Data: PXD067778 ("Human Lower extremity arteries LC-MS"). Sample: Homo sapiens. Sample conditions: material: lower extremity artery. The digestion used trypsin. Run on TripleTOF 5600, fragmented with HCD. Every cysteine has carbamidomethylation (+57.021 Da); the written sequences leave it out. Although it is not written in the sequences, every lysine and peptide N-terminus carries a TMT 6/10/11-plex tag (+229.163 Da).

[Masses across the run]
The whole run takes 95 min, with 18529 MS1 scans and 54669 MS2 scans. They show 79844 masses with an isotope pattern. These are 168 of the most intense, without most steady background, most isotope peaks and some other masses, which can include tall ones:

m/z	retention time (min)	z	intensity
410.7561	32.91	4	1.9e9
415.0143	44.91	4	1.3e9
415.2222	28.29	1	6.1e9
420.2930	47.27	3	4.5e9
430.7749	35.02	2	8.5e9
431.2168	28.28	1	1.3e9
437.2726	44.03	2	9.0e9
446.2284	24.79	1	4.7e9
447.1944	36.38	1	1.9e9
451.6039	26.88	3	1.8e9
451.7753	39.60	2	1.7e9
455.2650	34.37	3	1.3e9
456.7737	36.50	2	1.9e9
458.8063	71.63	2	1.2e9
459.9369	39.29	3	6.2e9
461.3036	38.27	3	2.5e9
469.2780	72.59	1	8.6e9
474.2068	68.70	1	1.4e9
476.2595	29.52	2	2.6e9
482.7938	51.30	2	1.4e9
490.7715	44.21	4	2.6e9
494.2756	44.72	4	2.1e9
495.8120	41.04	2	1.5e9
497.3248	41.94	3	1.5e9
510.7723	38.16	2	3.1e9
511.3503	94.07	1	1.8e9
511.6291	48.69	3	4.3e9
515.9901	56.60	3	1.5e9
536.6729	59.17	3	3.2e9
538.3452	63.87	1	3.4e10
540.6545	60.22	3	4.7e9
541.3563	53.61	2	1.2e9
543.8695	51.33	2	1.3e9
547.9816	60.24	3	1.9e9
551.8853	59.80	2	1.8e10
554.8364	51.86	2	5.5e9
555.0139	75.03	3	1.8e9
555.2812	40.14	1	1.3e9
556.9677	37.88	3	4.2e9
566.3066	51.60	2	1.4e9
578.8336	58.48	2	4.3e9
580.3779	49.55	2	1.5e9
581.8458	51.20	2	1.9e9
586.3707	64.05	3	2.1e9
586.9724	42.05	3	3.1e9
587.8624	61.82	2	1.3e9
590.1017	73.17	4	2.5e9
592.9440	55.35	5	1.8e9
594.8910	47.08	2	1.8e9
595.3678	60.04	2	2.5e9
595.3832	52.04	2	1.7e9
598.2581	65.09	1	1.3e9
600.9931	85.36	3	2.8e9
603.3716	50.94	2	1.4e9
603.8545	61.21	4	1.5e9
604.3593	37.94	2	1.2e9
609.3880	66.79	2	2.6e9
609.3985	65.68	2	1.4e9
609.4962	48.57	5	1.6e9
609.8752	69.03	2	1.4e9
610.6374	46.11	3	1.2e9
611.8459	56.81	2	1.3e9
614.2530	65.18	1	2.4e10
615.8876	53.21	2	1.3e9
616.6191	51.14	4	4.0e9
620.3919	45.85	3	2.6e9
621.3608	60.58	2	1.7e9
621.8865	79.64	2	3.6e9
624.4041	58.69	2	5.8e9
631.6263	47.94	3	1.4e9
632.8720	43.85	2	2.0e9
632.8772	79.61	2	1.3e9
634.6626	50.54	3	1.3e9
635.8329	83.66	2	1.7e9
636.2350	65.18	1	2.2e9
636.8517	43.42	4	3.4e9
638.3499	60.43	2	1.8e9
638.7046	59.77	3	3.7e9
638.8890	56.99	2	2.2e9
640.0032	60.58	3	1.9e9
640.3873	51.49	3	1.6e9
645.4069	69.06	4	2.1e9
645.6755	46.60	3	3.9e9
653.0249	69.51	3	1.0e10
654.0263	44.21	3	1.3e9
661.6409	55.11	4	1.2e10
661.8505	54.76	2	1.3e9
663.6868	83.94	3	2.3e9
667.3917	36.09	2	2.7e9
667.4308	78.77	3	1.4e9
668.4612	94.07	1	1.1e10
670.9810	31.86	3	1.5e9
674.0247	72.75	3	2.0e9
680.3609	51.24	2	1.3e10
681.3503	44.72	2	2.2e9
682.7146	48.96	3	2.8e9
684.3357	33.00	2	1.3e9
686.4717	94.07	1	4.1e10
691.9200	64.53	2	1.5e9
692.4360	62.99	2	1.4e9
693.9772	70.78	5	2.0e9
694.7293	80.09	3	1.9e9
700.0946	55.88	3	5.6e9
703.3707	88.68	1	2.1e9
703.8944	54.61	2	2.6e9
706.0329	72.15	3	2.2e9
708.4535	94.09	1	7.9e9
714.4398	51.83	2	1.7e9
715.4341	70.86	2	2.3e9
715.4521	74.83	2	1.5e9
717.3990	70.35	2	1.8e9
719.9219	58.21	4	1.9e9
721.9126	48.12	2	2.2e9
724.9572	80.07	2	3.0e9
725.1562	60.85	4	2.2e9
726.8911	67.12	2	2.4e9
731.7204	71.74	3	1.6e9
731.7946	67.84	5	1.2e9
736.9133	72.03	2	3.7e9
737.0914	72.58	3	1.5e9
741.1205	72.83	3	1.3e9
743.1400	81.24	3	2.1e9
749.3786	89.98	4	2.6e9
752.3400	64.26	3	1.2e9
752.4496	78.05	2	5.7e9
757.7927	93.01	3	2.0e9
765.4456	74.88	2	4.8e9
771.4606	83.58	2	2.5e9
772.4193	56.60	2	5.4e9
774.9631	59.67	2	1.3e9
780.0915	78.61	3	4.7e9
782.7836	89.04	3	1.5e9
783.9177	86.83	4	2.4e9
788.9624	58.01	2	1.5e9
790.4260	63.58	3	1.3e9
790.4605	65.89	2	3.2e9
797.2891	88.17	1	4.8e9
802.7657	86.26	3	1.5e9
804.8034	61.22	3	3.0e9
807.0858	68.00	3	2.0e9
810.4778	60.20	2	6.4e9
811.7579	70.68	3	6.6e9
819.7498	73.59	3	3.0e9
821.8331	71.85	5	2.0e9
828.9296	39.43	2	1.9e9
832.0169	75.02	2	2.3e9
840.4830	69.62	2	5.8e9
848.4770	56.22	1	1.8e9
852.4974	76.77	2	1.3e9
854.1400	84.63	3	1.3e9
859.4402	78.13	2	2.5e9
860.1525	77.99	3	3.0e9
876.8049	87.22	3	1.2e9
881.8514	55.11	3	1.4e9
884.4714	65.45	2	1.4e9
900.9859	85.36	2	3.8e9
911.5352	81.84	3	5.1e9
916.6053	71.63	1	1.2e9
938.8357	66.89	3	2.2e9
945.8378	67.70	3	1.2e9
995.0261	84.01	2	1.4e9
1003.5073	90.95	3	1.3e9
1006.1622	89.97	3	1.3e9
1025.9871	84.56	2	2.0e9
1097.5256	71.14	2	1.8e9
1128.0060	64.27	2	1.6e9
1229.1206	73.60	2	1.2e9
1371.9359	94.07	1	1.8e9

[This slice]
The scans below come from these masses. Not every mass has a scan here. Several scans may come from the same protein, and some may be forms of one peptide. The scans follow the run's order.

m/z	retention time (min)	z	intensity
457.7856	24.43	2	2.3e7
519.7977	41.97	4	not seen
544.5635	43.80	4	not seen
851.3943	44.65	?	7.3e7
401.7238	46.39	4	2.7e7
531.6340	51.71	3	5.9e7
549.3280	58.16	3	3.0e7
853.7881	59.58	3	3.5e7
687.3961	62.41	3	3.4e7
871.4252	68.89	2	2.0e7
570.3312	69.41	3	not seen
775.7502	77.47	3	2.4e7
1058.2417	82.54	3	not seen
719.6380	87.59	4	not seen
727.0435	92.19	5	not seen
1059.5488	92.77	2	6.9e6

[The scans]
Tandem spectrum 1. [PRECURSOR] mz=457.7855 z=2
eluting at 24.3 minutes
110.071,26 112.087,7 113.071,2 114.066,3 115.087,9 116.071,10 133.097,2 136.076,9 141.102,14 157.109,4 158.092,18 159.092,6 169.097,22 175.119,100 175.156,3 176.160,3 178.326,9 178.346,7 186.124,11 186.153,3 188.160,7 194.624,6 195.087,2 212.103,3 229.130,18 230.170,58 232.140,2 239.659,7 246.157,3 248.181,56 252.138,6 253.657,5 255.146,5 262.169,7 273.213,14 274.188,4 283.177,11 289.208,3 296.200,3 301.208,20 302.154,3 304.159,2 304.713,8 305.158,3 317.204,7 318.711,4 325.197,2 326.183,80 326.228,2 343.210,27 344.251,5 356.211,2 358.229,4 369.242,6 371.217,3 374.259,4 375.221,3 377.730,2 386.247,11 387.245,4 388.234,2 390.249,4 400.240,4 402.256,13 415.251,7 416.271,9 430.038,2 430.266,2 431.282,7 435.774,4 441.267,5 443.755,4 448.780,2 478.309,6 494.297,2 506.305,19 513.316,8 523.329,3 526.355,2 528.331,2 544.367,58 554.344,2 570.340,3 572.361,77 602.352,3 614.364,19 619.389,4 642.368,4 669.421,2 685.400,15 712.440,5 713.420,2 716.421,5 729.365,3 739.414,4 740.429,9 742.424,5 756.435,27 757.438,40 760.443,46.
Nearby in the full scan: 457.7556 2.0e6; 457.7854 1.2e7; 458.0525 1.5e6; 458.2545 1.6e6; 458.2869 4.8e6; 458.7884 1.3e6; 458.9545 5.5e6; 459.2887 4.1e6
Peak identities: immonium R-NH3 = 112.087 | y1-H2O = 157.109 | y1-NH3 = 158.092 | y1 = 175.119 | y2-NH3 = 229.130 | whole tag = 230.170 | y2 = 246.157 | a1 = 273.213 | b1 = 301.208 | y3-H2O = 325.197 | y3-NH3 = 326.183 | y3 = 343.210 | a2 = 374.259 | b2 = 402.256 | a3 = 431.282 | b3-H2O = 441.267 | p-H2O^2+ = 448.780 | y5 = 513.316 | a4 = 544.367 | b4 = 572.361 | y6 = 614.364 | b5 = 669.421
Sequences that fit:
1. ATGIPAR (confidence 95%)
Source protein: Immunoglobulin kappa variable 3D-11 (IGKV3D-11, A0A0A0MRZ8) (or a close relative)

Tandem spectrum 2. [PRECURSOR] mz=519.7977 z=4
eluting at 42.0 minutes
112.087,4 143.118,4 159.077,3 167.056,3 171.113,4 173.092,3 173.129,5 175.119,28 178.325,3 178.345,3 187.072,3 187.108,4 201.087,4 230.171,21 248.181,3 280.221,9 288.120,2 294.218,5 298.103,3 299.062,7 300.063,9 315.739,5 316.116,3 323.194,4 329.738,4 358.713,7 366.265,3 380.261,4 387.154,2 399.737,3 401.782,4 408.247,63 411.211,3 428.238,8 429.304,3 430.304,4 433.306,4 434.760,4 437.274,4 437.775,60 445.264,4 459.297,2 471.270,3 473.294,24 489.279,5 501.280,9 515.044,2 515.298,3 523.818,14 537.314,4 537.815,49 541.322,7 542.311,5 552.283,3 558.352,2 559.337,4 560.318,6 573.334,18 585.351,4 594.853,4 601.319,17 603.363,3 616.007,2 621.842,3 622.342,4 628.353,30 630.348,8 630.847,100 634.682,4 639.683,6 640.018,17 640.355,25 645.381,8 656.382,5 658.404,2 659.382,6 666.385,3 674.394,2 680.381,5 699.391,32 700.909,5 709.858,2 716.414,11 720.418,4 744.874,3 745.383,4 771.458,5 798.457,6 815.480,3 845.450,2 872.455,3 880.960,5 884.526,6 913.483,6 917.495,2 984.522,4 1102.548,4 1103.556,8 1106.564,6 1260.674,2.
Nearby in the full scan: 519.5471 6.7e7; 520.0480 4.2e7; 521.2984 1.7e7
Peak identities: whole tag = 230.171 | b2-NH3 = 428.238 | b2 = 445.264 | p-H2O^4+ = 515.298 | b3-NH3 = 541.322 | b3 = 558.352 | y9-H2O^2+ = 622.342 | b4-NH3 = 628.353 | b4 = 645.381 | b5-NH3 = 699.391 | b5 = 716.414 | b6-NH3 = 798.457 | b6 = 815.480
Sequences that fit:
1. TNLSAVVAAQSNWEK (confidence 45%)
Source protein: Signal recognition particle subunit SRP72 (SRP72, O76094), if the peptide is right

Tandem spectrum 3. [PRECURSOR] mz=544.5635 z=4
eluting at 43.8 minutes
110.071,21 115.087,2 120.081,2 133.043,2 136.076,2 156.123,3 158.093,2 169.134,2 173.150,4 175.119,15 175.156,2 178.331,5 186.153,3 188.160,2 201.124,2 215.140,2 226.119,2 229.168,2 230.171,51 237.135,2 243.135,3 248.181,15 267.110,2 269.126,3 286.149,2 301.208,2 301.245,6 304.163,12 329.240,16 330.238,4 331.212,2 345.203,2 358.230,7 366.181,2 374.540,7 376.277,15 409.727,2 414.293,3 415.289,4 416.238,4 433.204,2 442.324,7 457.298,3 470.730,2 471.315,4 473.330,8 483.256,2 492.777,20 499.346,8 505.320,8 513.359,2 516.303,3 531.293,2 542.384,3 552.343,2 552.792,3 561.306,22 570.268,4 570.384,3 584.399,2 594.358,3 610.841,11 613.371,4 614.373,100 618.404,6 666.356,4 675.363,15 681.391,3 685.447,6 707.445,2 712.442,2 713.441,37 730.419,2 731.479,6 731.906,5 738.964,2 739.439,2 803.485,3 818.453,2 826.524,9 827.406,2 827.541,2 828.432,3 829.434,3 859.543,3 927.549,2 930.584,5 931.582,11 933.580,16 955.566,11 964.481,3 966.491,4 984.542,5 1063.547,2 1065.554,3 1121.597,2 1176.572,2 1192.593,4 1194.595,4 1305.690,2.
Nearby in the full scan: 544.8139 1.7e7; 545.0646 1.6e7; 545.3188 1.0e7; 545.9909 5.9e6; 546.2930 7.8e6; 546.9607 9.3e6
Peak identities: immonium H = 110.071 | y1-NH3 = 158.093 | y1 = 175.119 | int IE-CO = 215.140 | whole tag = 230.171 | int VH = 237.135 | int IE = 243.135 | int HE = 267.110 | y2-H2O = 286.149 | a1 = 301.245 | y2 = 304.163 | b1 = 329.240 | int EVH = 366.181 | y7^3+ = 374.540 | int GK = 415.289 | y3 = 433.204 | b2 = 442.324 | y6^2+ = 492.777 | b3 = 499.346 | int HGK = 552.343 | y7-NH3^2+ = 552.792 | y7^2+ = 561.306 | y4 = 570.268 | y8^2+ = 610.841 | b4 = 614.373 | y9-H2O^2+ = 666.356 | y9^2+ = 675.363 | int GKHE = 681.391 | a5 = 685.447 | b5 = 713.441 | y10^2+ = 731.906 | b11^2+ = 803.485 | b6 = 826.524 | b7 = 955.566 | y6 = 984.542 | y7 = 1121.597
Sequences that fit:
1. VLGDVIEVHGKHEER (confidence 99%)
Source protein: Alpha-crystallin B chain (CRYAB, P02511)

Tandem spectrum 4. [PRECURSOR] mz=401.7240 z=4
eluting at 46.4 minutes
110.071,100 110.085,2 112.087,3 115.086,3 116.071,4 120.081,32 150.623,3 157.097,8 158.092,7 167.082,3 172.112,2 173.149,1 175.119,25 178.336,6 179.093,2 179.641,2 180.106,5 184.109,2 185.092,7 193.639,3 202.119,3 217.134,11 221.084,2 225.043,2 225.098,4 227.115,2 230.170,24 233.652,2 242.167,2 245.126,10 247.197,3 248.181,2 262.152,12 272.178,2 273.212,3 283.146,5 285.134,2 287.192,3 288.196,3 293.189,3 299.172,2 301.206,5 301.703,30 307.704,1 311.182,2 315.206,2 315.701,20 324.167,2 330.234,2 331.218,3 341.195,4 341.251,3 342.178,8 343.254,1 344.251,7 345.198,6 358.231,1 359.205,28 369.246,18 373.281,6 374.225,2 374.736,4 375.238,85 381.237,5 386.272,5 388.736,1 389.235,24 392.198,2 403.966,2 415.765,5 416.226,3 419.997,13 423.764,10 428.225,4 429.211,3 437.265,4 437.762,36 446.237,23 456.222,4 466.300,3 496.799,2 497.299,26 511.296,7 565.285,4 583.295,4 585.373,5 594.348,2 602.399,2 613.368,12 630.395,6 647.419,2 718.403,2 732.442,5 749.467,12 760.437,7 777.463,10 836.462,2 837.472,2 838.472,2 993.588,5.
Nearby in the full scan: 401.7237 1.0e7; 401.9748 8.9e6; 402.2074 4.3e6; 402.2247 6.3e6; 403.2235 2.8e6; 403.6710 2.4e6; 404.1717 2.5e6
Peak identities: immonium H = 110.071 | immonium R-NH3 = 112.087 | immonium F = 120.081 | int SP-CO = 157.097 | y1-NH3 = 158.092 | int SP-H2O = 167.082 | y1 = 175.119 | y3^2+ = 180.106 | int SP = 185.092 | b1^2+ = 193.639 | int HS = 225.098 | whole tag = 230.170 | b2-NH3^2+ = 233.652 | b2^2+ = 242.167 | y2-NH3 = 245.126 | y2 = 262.152 | y5-H2O^2+ = 283.146 | int FH = 285.134 | b3^2+ = 315.701 | y3-H2O = 341.195 | y3-NH3 = 342.178 | y3 = 359.205 | b1 = 386.272 | b4^2+ = 389.235 | int PFF = 392.198 | y4-H2O = 428.225 | y4-NH3 = 429.211 | b5^2+ = 437.762 | y4 = 446.237 | b2-NH3 = 466.300 | b6^2+ = 511.296 | y5-H2O = 565.285 | y5 = 583.295 | a3 = 602.399 | b3-NH3 = 613.368 | b3 = 630.395 | a4 = 749.467 | b4-NH3 = 760.437 | b4 = 777.463
Sequences that fit:
1. RPFFPFHSPSR (confidence 99%)
Source protein: Alpha-crystallin B chain (CRYAB, P02511)

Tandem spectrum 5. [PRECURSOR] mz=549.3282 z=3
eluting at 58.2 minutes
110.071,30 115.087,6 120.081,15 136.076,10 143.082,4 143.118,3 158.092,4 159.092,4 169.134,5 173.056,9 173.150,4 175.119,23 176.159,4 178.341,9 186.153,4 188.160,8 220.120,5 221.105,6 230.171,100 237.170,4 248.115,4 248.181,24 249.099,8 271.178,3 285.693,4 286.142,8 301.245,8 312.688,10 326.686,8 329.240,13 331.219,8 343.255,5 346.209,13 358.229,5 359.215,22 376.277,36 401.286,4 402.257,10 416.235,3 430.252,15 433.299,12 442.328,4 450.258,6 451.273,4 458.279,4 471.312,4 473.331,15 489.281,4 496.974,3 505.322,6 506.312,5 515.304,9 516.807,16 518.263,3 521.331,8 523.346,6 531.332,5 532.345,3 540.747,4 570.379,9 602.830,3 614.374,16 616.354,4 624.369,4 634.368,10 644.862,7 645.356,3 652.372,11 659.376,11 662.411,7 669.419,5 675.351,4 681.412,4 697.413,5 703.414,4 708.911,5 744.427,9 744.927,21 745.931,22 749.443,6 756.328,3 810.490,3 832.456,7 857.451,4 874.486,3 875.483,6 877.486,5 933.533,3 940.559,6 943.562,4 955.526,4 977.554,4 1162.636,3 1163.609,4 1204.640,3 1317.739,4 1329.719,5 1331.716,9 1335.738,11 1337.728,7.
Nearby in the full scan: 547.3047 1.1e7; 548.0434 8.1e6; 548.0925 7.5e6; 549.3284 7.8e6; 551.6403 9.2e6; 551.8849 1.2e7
Against scan 3, the neutral mass is about 529.26 Da lighter. Shared peaks include that scan's b1, b2 and b4.
Peak identities: immonium H = 110.071 | whole tag = 230.171 | a1 = 301.245 | b1 = 329.240 | y1 = 376.277 | y2 = 433.299 | b2 = 442.328 | y7^2+ = 516.807 | y9^2+ = 602.830 | b4 = 614.374 | y10^2+ = 659.376 | y6 = 933.533 | b7 = 977.554 | y10 = 1317.739
Sequences that fit:
1. VLGDVIEVHGK and a sodium ion in place of a proton (+21.982 Da), position not fixed by the fragments (confidence 90%)
Source protein: Alpha-crystallin B chain (CRYAB, P02511)

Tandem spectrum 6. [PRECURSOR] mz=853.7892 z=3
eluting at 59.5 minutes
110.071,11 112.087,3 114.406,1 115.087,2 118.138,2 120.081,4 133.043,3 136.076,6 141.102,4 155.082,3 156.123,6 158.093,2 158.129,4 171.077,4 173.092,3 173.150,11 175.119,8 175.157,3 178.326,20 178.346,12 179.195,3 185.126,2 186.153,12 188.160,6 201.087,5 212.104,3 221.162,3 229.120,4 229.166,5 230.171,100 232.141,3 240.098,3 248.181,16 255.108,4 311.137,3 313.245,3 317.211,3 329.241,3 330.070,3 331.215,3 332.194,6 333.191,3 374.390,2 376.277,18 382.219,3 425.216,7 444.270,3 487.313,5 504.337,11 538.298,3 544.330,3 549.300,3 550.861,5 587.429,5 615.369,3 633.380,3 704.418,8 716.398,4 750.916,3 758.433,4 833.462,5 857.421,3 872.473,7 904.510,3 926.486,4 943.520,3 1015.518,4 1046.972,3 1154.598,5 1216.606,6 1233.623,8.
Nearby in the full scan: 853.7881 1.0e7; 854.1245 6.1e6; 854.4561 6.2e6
Peak identities: no assignments
Sequences that fit: no confident match

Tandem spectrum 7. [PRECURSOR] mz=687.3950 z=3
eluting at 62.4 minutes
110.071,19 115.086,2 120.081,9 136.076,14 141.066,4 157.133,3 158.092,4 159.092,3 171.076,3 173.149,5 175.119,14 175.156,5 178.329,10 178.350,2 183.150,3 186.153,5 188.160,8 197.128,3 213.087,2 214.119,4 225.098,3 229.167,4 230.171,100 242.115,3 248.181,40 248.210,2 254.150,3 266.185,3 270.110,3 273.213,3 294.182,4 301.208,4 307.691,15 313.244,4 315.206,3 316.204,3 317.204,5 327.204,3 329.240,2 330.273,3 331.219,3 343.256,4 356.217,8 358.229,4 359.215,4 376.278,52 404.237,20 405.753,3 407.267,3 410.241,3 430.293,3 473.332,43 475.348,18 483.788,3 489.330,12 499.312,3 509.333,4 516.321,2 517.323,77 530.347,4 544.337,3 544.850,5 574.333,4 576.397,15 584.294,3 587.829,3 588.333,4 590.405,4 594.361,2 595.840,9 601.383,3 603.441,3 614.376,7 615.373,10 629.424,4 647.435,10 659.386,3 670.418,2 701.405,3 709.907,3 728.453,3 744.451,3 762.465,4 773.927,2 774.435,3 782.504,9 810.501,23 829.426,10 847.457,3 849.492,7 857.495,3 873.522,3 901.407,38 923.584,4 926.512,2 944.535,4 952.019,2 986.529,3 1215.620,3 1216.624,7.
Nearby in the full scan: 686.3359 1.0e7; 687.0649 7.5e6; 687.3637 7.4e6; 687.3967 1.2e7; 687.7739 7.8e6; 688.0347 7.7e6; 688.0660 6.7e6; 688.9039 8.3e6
Peak identities: no assignments
Sequences that fit: none found

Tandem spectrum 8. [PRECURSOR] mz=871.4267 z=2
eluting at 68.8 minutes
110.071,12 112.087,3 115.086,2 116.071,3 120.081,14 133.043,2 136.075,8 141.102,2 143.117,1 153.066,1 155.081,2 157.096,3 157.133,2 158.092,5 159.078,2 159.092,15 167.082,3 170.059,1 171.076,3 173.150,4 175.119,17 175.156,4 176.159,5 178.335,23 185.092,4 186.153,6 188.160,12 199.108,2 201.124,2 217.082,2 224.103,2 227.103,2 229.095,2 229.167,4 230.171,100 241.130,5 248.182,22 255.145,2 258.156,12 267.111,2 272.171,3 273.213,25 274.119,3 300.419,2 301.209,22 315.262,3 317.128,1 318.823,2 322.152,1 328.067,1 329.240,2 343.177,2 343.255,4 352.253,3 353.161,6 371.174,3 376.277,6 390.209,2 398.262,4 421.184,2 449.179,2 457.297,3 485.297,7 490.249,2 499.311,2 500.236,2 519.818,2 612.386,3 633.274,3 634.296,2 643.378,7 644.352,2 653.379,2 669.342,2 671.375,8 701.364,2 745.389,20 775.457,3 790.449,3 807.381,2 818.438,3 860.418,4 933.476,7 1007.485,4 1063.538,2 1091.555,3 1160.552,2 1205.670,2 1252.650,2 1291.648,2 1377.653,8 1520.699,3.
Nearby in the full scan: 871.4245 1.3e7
Peak identities: immonium R-NH3 = 112.087 | immonium F = 120.081 | y1-NH3 = 158.092 | immonium W = 159.092 | y1 = 175.119 | whole tag = 230.171 | y2-CH4SO = 258.156 | a1 = 273.213 | b1 = 301.209 | y2 = 322.152 | int PSW-H2O = 353.161 | int PSW = 371.174 | b2 = 398.262 | a3 = 457.297 | b3 = 485.297 | int PSWFD = 633.274 | y5-NH3 = 634.296 | a4 = 643.378 | b4 = 671.375 | y7-CH4SO = 745.389 | a5 = 790.449 | b5 = 818.438 | y8-CH4SO = 860.418 | b6 = 933.476 | y9-CH4SO = 1007.485 | b8 = 1091.555 | b10 = 1291.648 | y12-CH4SO = 1377.653
Sequences that fit:
1. APSWFDTGLSEM[+15.9949]R (confidence 99%)
Source protein: Alpha-crystallin B chain (CRYAB, P02511)

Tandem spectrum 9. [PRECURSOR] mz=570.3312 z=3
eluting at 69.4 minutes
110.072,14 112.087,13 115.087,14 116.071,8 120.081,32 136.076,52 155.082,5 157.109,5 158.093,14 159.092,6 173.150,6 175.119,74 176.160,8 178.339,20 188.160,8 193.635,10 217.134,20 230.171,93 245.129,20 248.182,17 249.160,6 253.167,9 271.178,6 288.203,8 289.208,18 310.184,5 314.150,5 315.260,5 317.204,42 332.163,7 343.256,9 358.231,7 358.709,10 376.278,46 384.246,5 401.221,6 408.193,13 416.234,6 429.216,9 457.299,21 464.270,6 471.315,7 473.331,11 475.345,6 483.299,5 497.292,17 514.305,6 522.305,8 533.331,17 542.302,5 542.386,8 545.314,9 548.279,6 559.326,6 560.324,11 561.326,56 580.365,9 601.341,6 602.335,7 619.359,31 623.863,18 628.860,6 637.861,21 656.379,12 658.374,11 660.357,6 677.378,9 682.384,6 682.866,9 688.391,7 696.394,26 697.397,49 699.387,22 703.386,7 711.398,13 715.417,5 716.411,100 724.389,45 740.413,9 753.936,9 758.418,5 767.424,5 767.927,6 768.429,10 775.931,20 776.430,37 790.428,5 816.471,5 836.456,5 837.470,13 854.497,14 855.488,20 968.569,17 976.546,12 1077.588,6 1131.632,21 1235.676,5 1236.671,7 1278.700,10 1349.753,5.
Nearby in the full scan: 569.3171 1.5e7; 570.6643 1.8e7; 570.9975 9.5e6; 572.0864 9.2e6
Peak identities: immonium R-NH3 = 112.087 | immonium F = 120.081 | immonium Y = 136.076 | y1-H2O = 157.109 | y1-NH3 = 158.093 | y1 = 175.119 | int PF-CO = 217.134 | whole tag = 230.171 | int PF = 245.129 | y2-NH3 = 271.178 | y2 = 288.203 | a1 = 289.208 | y5^2+ = 310.184 | int PSF-H2O = 314.150 | b1 = 317.204 | int PSF = 332.163 | y6^2+ = 358.709 | int PFY = 408.193 | int PPSF = 429.216 | b6^2+ = 497.292 | y4 = 522.305 | a3 = 533.331 | int PPSFL = 542.302 | b3 = 561.326 | y5-H2O = 601.341 | y5-NH3 = 602.335 | y5 = 619.359 | b9-H2O^2+ = 628.860 | b9^2+ = 637.861 | int PFYLR = 677.378 | a4 = 696.394 | y6-NH3 = 699.387 | b10^2+ = 711.398 | y6 = 716.411 | b4 = 724.389 | b5 = 837.470 | y7-H2O = 854.497 | y7-NH3 = 855.488 | y8-NH3 = 968.569 | b6-NH3 = 976.546 | y9-NH3 = 1131.632 | y10-NH3 = 1278.700
Sequences that fit:
1. SPFYLRPPSFLR (confidence 99%)
Source protein: Alpha-crystallin B chain (CRYAB, P02511)

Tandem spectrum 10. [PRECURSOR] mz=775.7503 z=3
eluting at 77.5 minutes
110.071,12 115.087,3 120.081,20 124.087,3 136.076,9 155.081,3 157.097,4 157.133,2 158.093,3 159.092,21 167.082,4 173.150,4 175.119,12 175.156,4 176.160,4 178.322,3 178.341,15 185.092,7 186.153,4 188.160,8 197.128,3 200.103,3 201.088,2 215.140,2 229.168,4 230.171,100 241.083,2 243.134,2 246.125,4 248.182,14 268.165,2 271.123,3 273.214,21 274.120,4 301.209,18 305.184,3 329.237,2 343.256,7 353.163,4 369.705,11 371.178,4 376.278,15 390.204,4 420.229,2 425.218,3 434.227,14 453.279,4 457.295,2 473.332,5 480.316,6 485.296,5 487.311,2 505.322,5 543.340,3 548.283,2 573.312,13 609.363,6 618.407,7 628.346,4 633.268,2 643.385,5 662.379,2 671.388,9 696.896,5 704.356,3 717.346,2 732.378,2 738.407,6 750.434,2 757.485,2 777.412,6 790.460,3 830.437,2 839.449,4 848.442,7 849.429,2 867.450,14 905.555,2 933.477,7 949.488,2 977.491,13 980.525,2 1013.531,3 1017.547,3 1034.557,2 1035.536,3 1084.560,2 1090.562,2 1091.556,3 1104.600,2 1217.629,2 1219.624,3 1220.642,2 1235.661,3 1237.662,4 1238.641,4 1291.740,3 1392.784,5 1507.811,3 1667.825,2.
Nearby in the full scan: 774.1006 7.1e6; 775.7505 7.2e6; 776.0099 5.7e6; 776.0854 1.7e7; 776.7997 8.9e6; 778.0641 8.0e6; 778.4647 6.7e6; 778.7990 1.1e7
Compared with scan 8, this peptide measures about 583.39 Da heavier. Shared peaks include scan 8's b1, b3 and b6. Shifted by that mass: that scan's y2 to 905.555 (y5 here).
Peak identities: immonium F = 120.081 | immonium W = 159.092 | whole tag = 230.171 | a1 = 273.214 | b1 = 301.209 | int PSW-H2O = 353.163 | int PSW = 371.178 | y1 = 376.278 | y5^2+ = 453.279 | b3 = 485.296 | y2-H2O = 487.311 | y2 = 505.322 | y3 = 618.407 | int PSWFD = 633.268 | y10^2+ = 696.896 | y4-NH3 = 757.485 | y5 = 905.555 | b6 = 933.477 | y7-NH3 = 1104.600 | y9 = 1291.740 | y10 = 1392.784 | y11 = 1507.811
Sequences that fit:
1. APSWFDTGLSEMRLEK (confidence 99%)
Source protein: Alpha-crystallin B chain (CRYAB, P02511)

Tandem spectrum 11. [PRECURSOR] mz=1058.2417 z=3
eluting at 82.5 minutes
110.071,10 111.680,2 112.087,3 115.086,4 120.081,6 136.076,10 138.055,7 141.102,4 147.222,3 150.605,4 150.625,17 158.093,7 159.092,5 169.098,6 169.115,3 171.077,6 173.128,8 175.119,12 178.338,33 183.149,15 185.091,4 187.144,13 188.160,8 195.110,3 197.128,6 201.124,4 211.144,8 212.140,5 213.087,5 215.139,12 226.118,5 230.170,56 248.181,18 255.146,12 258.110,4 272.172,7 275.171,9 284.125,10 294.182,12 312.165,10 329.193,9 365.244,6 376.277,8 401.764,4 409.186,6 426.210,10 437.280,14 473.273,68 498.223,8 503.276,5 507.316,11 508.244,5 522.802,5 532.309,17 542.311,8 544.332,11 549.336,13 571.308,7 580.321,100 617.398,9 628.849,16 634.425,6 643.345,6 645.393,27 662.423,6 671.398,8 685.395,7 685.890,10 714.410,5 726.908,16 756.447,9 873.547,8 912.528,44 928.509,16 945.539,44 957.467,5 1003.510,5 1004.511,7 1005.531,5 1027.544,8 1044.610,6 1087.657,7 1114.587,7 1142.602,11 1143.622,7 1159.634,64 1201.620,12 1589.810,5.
Peak identities: immonium R-NH3 = 112.087 | immonium Y = 136.076 | int PA-CO = 141.102 | y1-NH3 = 158.093 | int PA = 169.098 | int SL-CO = 173.128 | y1 = 175.119 | int IP-CO = 183.149 | int DP-CO = 185.091 | int LT-CO = 187.144 | int LT-H2O = 197.128 | int SL = 201.124 | int IP = 211.144 | int DP = 213.087 | int LT = 215.139 | whole tag = 230.170 | y2-NH3 = 255.146 | y2 = 272.172 | b2^2+ = 275.171 | int PAD = 284.125 | y3-NH3 = 312.165 | y3 = 329.193 | a1 = 365.244 | y4-NH3 = 426.210 | b6^2+ = 473.273 | int PADVD = 498.223 | b7^2+ = 522.802 | b2-NH3 = 532.309 | y5 = 542.311 | b2 = 549.336 | b8-H2O^2+ = 571.308 | b8^2+ = 580.321 | b9^2+ = 628.849 | a3 = 634.425 | y6 = 643.345 | b3-NH3 = 645.393 | b3 = 662.423 | b10^2+ = 685.395 | b11-H2O^2+ = 726.908 | y7 = 756.447 | y9 = 912.528 | b6-NH3 = 928.509 | b6 = 945.539 | y10 = 1027.544 | b7 = 1044.610 | y11 = 1114.587 | b8-NH3 = 1142.602 | b8 = 1159.634 | y12 = 1201.620 | y16 = 1589.810
Sequences that fit:
1. YRIPADVDPLTITSSLSSDGVLTVNGPR (confidence 99%)
Source protein: Alpha-crystallin B chain (CRYAB, P02511)

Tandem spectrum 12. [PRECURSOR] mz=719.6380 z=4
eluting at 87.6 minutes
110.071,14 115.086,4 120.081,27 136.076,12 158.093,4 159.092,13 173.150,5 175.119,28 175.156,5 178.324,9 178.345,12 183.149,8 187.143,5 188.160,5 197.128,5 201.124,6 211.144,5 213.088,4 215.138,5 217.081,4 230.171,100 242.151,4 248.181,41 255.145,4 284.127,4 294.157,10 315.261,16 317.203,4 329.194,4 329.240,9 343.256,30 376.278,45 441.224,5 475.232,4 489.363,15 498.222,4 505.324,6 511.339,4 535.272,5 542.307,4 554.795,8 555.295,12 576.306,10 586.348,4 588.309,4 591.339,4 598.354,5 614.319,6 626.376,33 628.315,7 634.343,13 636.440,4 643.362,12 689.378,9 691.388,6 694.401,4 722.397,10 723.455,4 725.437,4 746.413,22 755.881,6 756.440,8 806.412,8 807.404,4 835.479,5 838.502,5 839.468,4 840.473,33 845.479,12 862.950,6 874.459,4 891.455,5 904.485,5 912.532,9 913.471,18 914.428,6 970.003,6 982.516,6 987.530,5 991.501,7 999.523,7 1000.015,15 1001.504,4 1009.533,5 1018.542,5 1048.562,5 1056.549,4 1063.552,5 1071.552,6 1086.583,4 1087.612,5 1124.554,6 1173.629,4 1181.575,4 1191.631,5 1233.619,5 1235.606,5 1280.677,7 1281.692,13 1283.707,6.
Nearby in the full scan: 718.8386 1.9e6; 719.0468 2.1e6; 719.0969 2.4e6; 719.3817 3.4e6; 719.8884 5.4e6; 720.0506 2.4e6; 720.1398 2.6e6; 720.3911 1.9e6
Compared with scan 11, this peptide measures about 297.18 Da lighter. The peaks in common include scan 11's y1, y3, y5, y7 and y9.
Peak identities: y1-NH3 = 158.093 | y1 = 175.119 | whole tag = 230.171 | y2-NH3 = 255.145 | int PAD = 284.127 | a1 = 315.261 | y3 = 329.194 | b1 = 343.256 | int PADVD = 498.222 | y5 = 542.307 | b4 = 626.376 | y6 = 643.362 | b5 = 725.437 | y15^2+ = 755.881 | y7 = 756.440 | y16^2+ = 806.412 | b6 = 840.473 | y17^2+ = 862.950 | y9 = 912.532 | y18^2+ = 913.471 | y19^2+ = 970.003 | y20-H2O^2+ = 1009.533 | y20^2+ = 1018.542
Sequences that fit:
1. IPADVDPLTITSSLSSDGVLTVNGPR with a sodium ion in place of a proton (+21.982 Da); the site is not settled (confidence 90%)
Source protein: Alpha-crystallin B chain (CRYAB, P02511)

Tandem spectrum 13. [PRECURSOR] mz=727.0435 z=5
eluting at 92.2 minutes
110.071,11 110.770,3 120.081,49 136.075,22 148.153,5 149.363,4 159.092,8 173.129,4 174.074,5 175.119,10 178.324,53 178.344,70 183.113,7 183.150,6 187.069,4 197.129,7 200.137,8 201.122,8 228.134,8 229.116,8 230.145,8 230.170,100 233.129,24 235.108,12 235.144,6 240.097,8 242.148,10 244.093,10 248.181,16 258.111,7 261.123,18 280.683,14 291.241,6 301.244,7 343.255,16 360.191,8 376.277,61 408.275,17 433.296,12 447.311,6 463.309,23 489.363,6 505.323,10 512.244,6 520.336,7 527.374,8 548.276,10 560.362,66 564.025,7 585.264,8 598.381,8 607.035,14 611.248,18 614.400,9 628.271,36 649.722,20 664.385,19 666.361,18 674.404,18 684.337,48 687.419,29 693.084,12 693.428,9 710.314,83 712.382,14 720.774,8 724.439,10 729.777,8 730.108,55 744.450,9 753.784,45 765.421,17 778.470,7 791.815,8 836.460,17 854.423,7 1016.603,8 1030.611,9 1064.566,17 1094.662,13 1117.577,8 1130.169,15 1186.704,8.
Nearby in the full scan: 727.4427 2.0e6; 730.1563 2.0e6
Peak identities: immonium F = 120.081 | immonium Y = 136.075 | whole tag = 230.170 | int AGE-H2O = 240.097 | int AGE = 258.111 | y3^2+ = 280.683 | b1 = 343.255 | int PYV = 360.191 | y1 = 376.277 | b3^2+ = 408.275 | y2 = 463.309 | b6-NH3^2+ = 520.336 | y3 = 560.362 | b9^3+ = 564.025 | b10^3+ = 607.035 | b11^3+ = 649.722 | y4 = 674.404 | b12^3+ = 687.419 | b13^3+ = 730.108 | b14^3+ = 753.784 | b12^2+ = 1030.611 | b13^2+ = 1094.662 | b14^2+ = 1130.169 | b15^2+ = 1186.704
Sequences that fit:
1. LKDIAGEFKEQLQALIPYVLNPSK (confidence 99%)
Source protein: Atlastin-3 (ATL3, Q6DD88)

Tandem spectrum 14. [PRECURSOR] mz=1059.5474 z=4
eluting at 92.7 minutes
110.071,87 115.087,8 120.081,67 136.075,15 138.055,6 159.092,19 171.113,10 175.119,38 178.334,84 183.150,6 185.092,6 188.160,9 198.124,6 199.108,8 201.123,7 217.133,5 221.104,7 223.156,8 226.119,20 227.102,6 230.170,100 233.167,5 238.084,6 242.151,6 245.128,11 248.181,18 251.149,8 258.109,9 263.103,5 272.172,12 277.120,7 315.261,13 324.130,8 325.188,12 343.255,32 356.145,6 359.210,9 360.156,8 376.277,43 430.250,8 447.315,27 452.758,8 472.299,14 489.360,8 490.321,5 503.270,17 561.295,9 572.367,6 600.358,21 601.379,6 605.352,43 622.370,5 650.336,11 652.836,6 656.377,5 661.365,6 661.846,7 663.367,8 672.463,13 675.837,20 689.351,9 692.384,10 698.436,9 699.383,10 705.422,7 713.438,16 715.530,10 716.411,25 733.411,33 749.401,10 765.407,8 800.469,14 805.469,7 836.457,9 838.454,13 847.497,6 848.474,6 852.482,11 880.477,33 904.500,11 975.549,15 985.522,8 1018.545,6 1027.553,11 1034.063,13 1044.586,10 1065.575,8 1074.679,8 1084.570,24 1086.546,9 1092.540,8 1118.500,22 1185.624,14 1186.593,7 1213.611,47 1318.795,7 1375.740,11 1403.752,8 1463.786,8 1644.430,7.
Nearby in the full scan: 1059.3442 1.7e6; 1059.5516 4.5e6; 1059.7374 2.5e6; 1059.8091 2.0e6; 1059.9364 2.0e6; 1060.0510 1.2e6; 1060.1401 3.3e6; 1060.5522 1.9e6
Peak identities: immonium H = 110.071 | immonium F = 120.081 | immonium Y = 136.075 | y1 = 175.119 | whole tag = 230.170 | a1 = 315.261 | int GEH = 324.130 | b1 = 343.255 | b2 = 490.321 | b3 = 605.352 | b9^2+ = 675.837 | y6-NH3 = 699.383 | y6 = 716.411 | b4 = 733.411 | a5 = 852.482 | b5 = 880.477 | b6 = 1027.553 | b7 = 1084.570 | a8 = 1185.624 | b8 = 1213.611 | y11-NH3 = 1375.740
Sequences that fit:
1. LFDQFFGEHLLESDLFPTSTSLSPFYLRPPSFLR at M+2 (confidence 90%)
Source protein: Alpha-crystallin B chain (CRYAB, P02511)

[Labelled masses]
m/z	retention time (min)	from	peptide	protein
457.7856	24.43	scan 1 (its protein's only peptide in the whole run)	ATGIPAR	IGKV3D-11 (or a close relative) (rests on one peptide)
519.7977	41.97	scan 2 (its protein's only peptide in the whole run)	TNLSAVVAAQSNWEK (only a guess)	SRP72, if the peptide is right (rests on one peptide)
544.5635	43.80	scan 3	VLGDVIEVHGKHEER	CRYAB
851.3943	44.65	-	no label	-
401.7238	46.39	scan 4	RPFFPFHSPSR	CRYAB
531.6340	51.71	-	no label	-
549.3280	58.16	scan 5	VLGDVIEVHGK and a sodium ion in place of a proton (+21.982 Da), position not fixed by the fragments	CRYAB
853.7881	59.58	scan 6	no label	-
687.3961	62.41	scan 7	no label	-
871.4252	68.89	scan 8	APSWFDTGLSEM[+15.9949]R	CRYAB
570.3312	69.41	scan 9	SPFYLRPPSFLR	CRYAB
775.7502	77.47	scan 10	APSWFDTGLSEMRLEK	CRYAB
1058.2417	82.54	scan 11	YRIPADVDPLTITSSLSSDGVLTVNGPR	CRYAB
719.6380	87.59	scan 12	IPADVDPLTITSSLSSDGVLTVNGPR + a sodium ion in place of a proton (+21.982 Da) (site open)	CRYAB
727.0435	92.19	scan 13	LKDIAGEFKEQLQALIPYVLNPSK	ATL3
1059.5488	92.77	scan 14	LFDQFFGEHLLESDLFPTSTSLSPFYLRPPSFLR at M+2	CRYAB

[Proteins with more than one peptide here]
- Scans 3, 4, 5, 8, 9, 10, 11, 12 and 14: 9 peptides of Alpha-crystallin B chain (CRYAB, P02511). These scans cover residues 12-72, 93-107 and 122-149 of its 175 residues.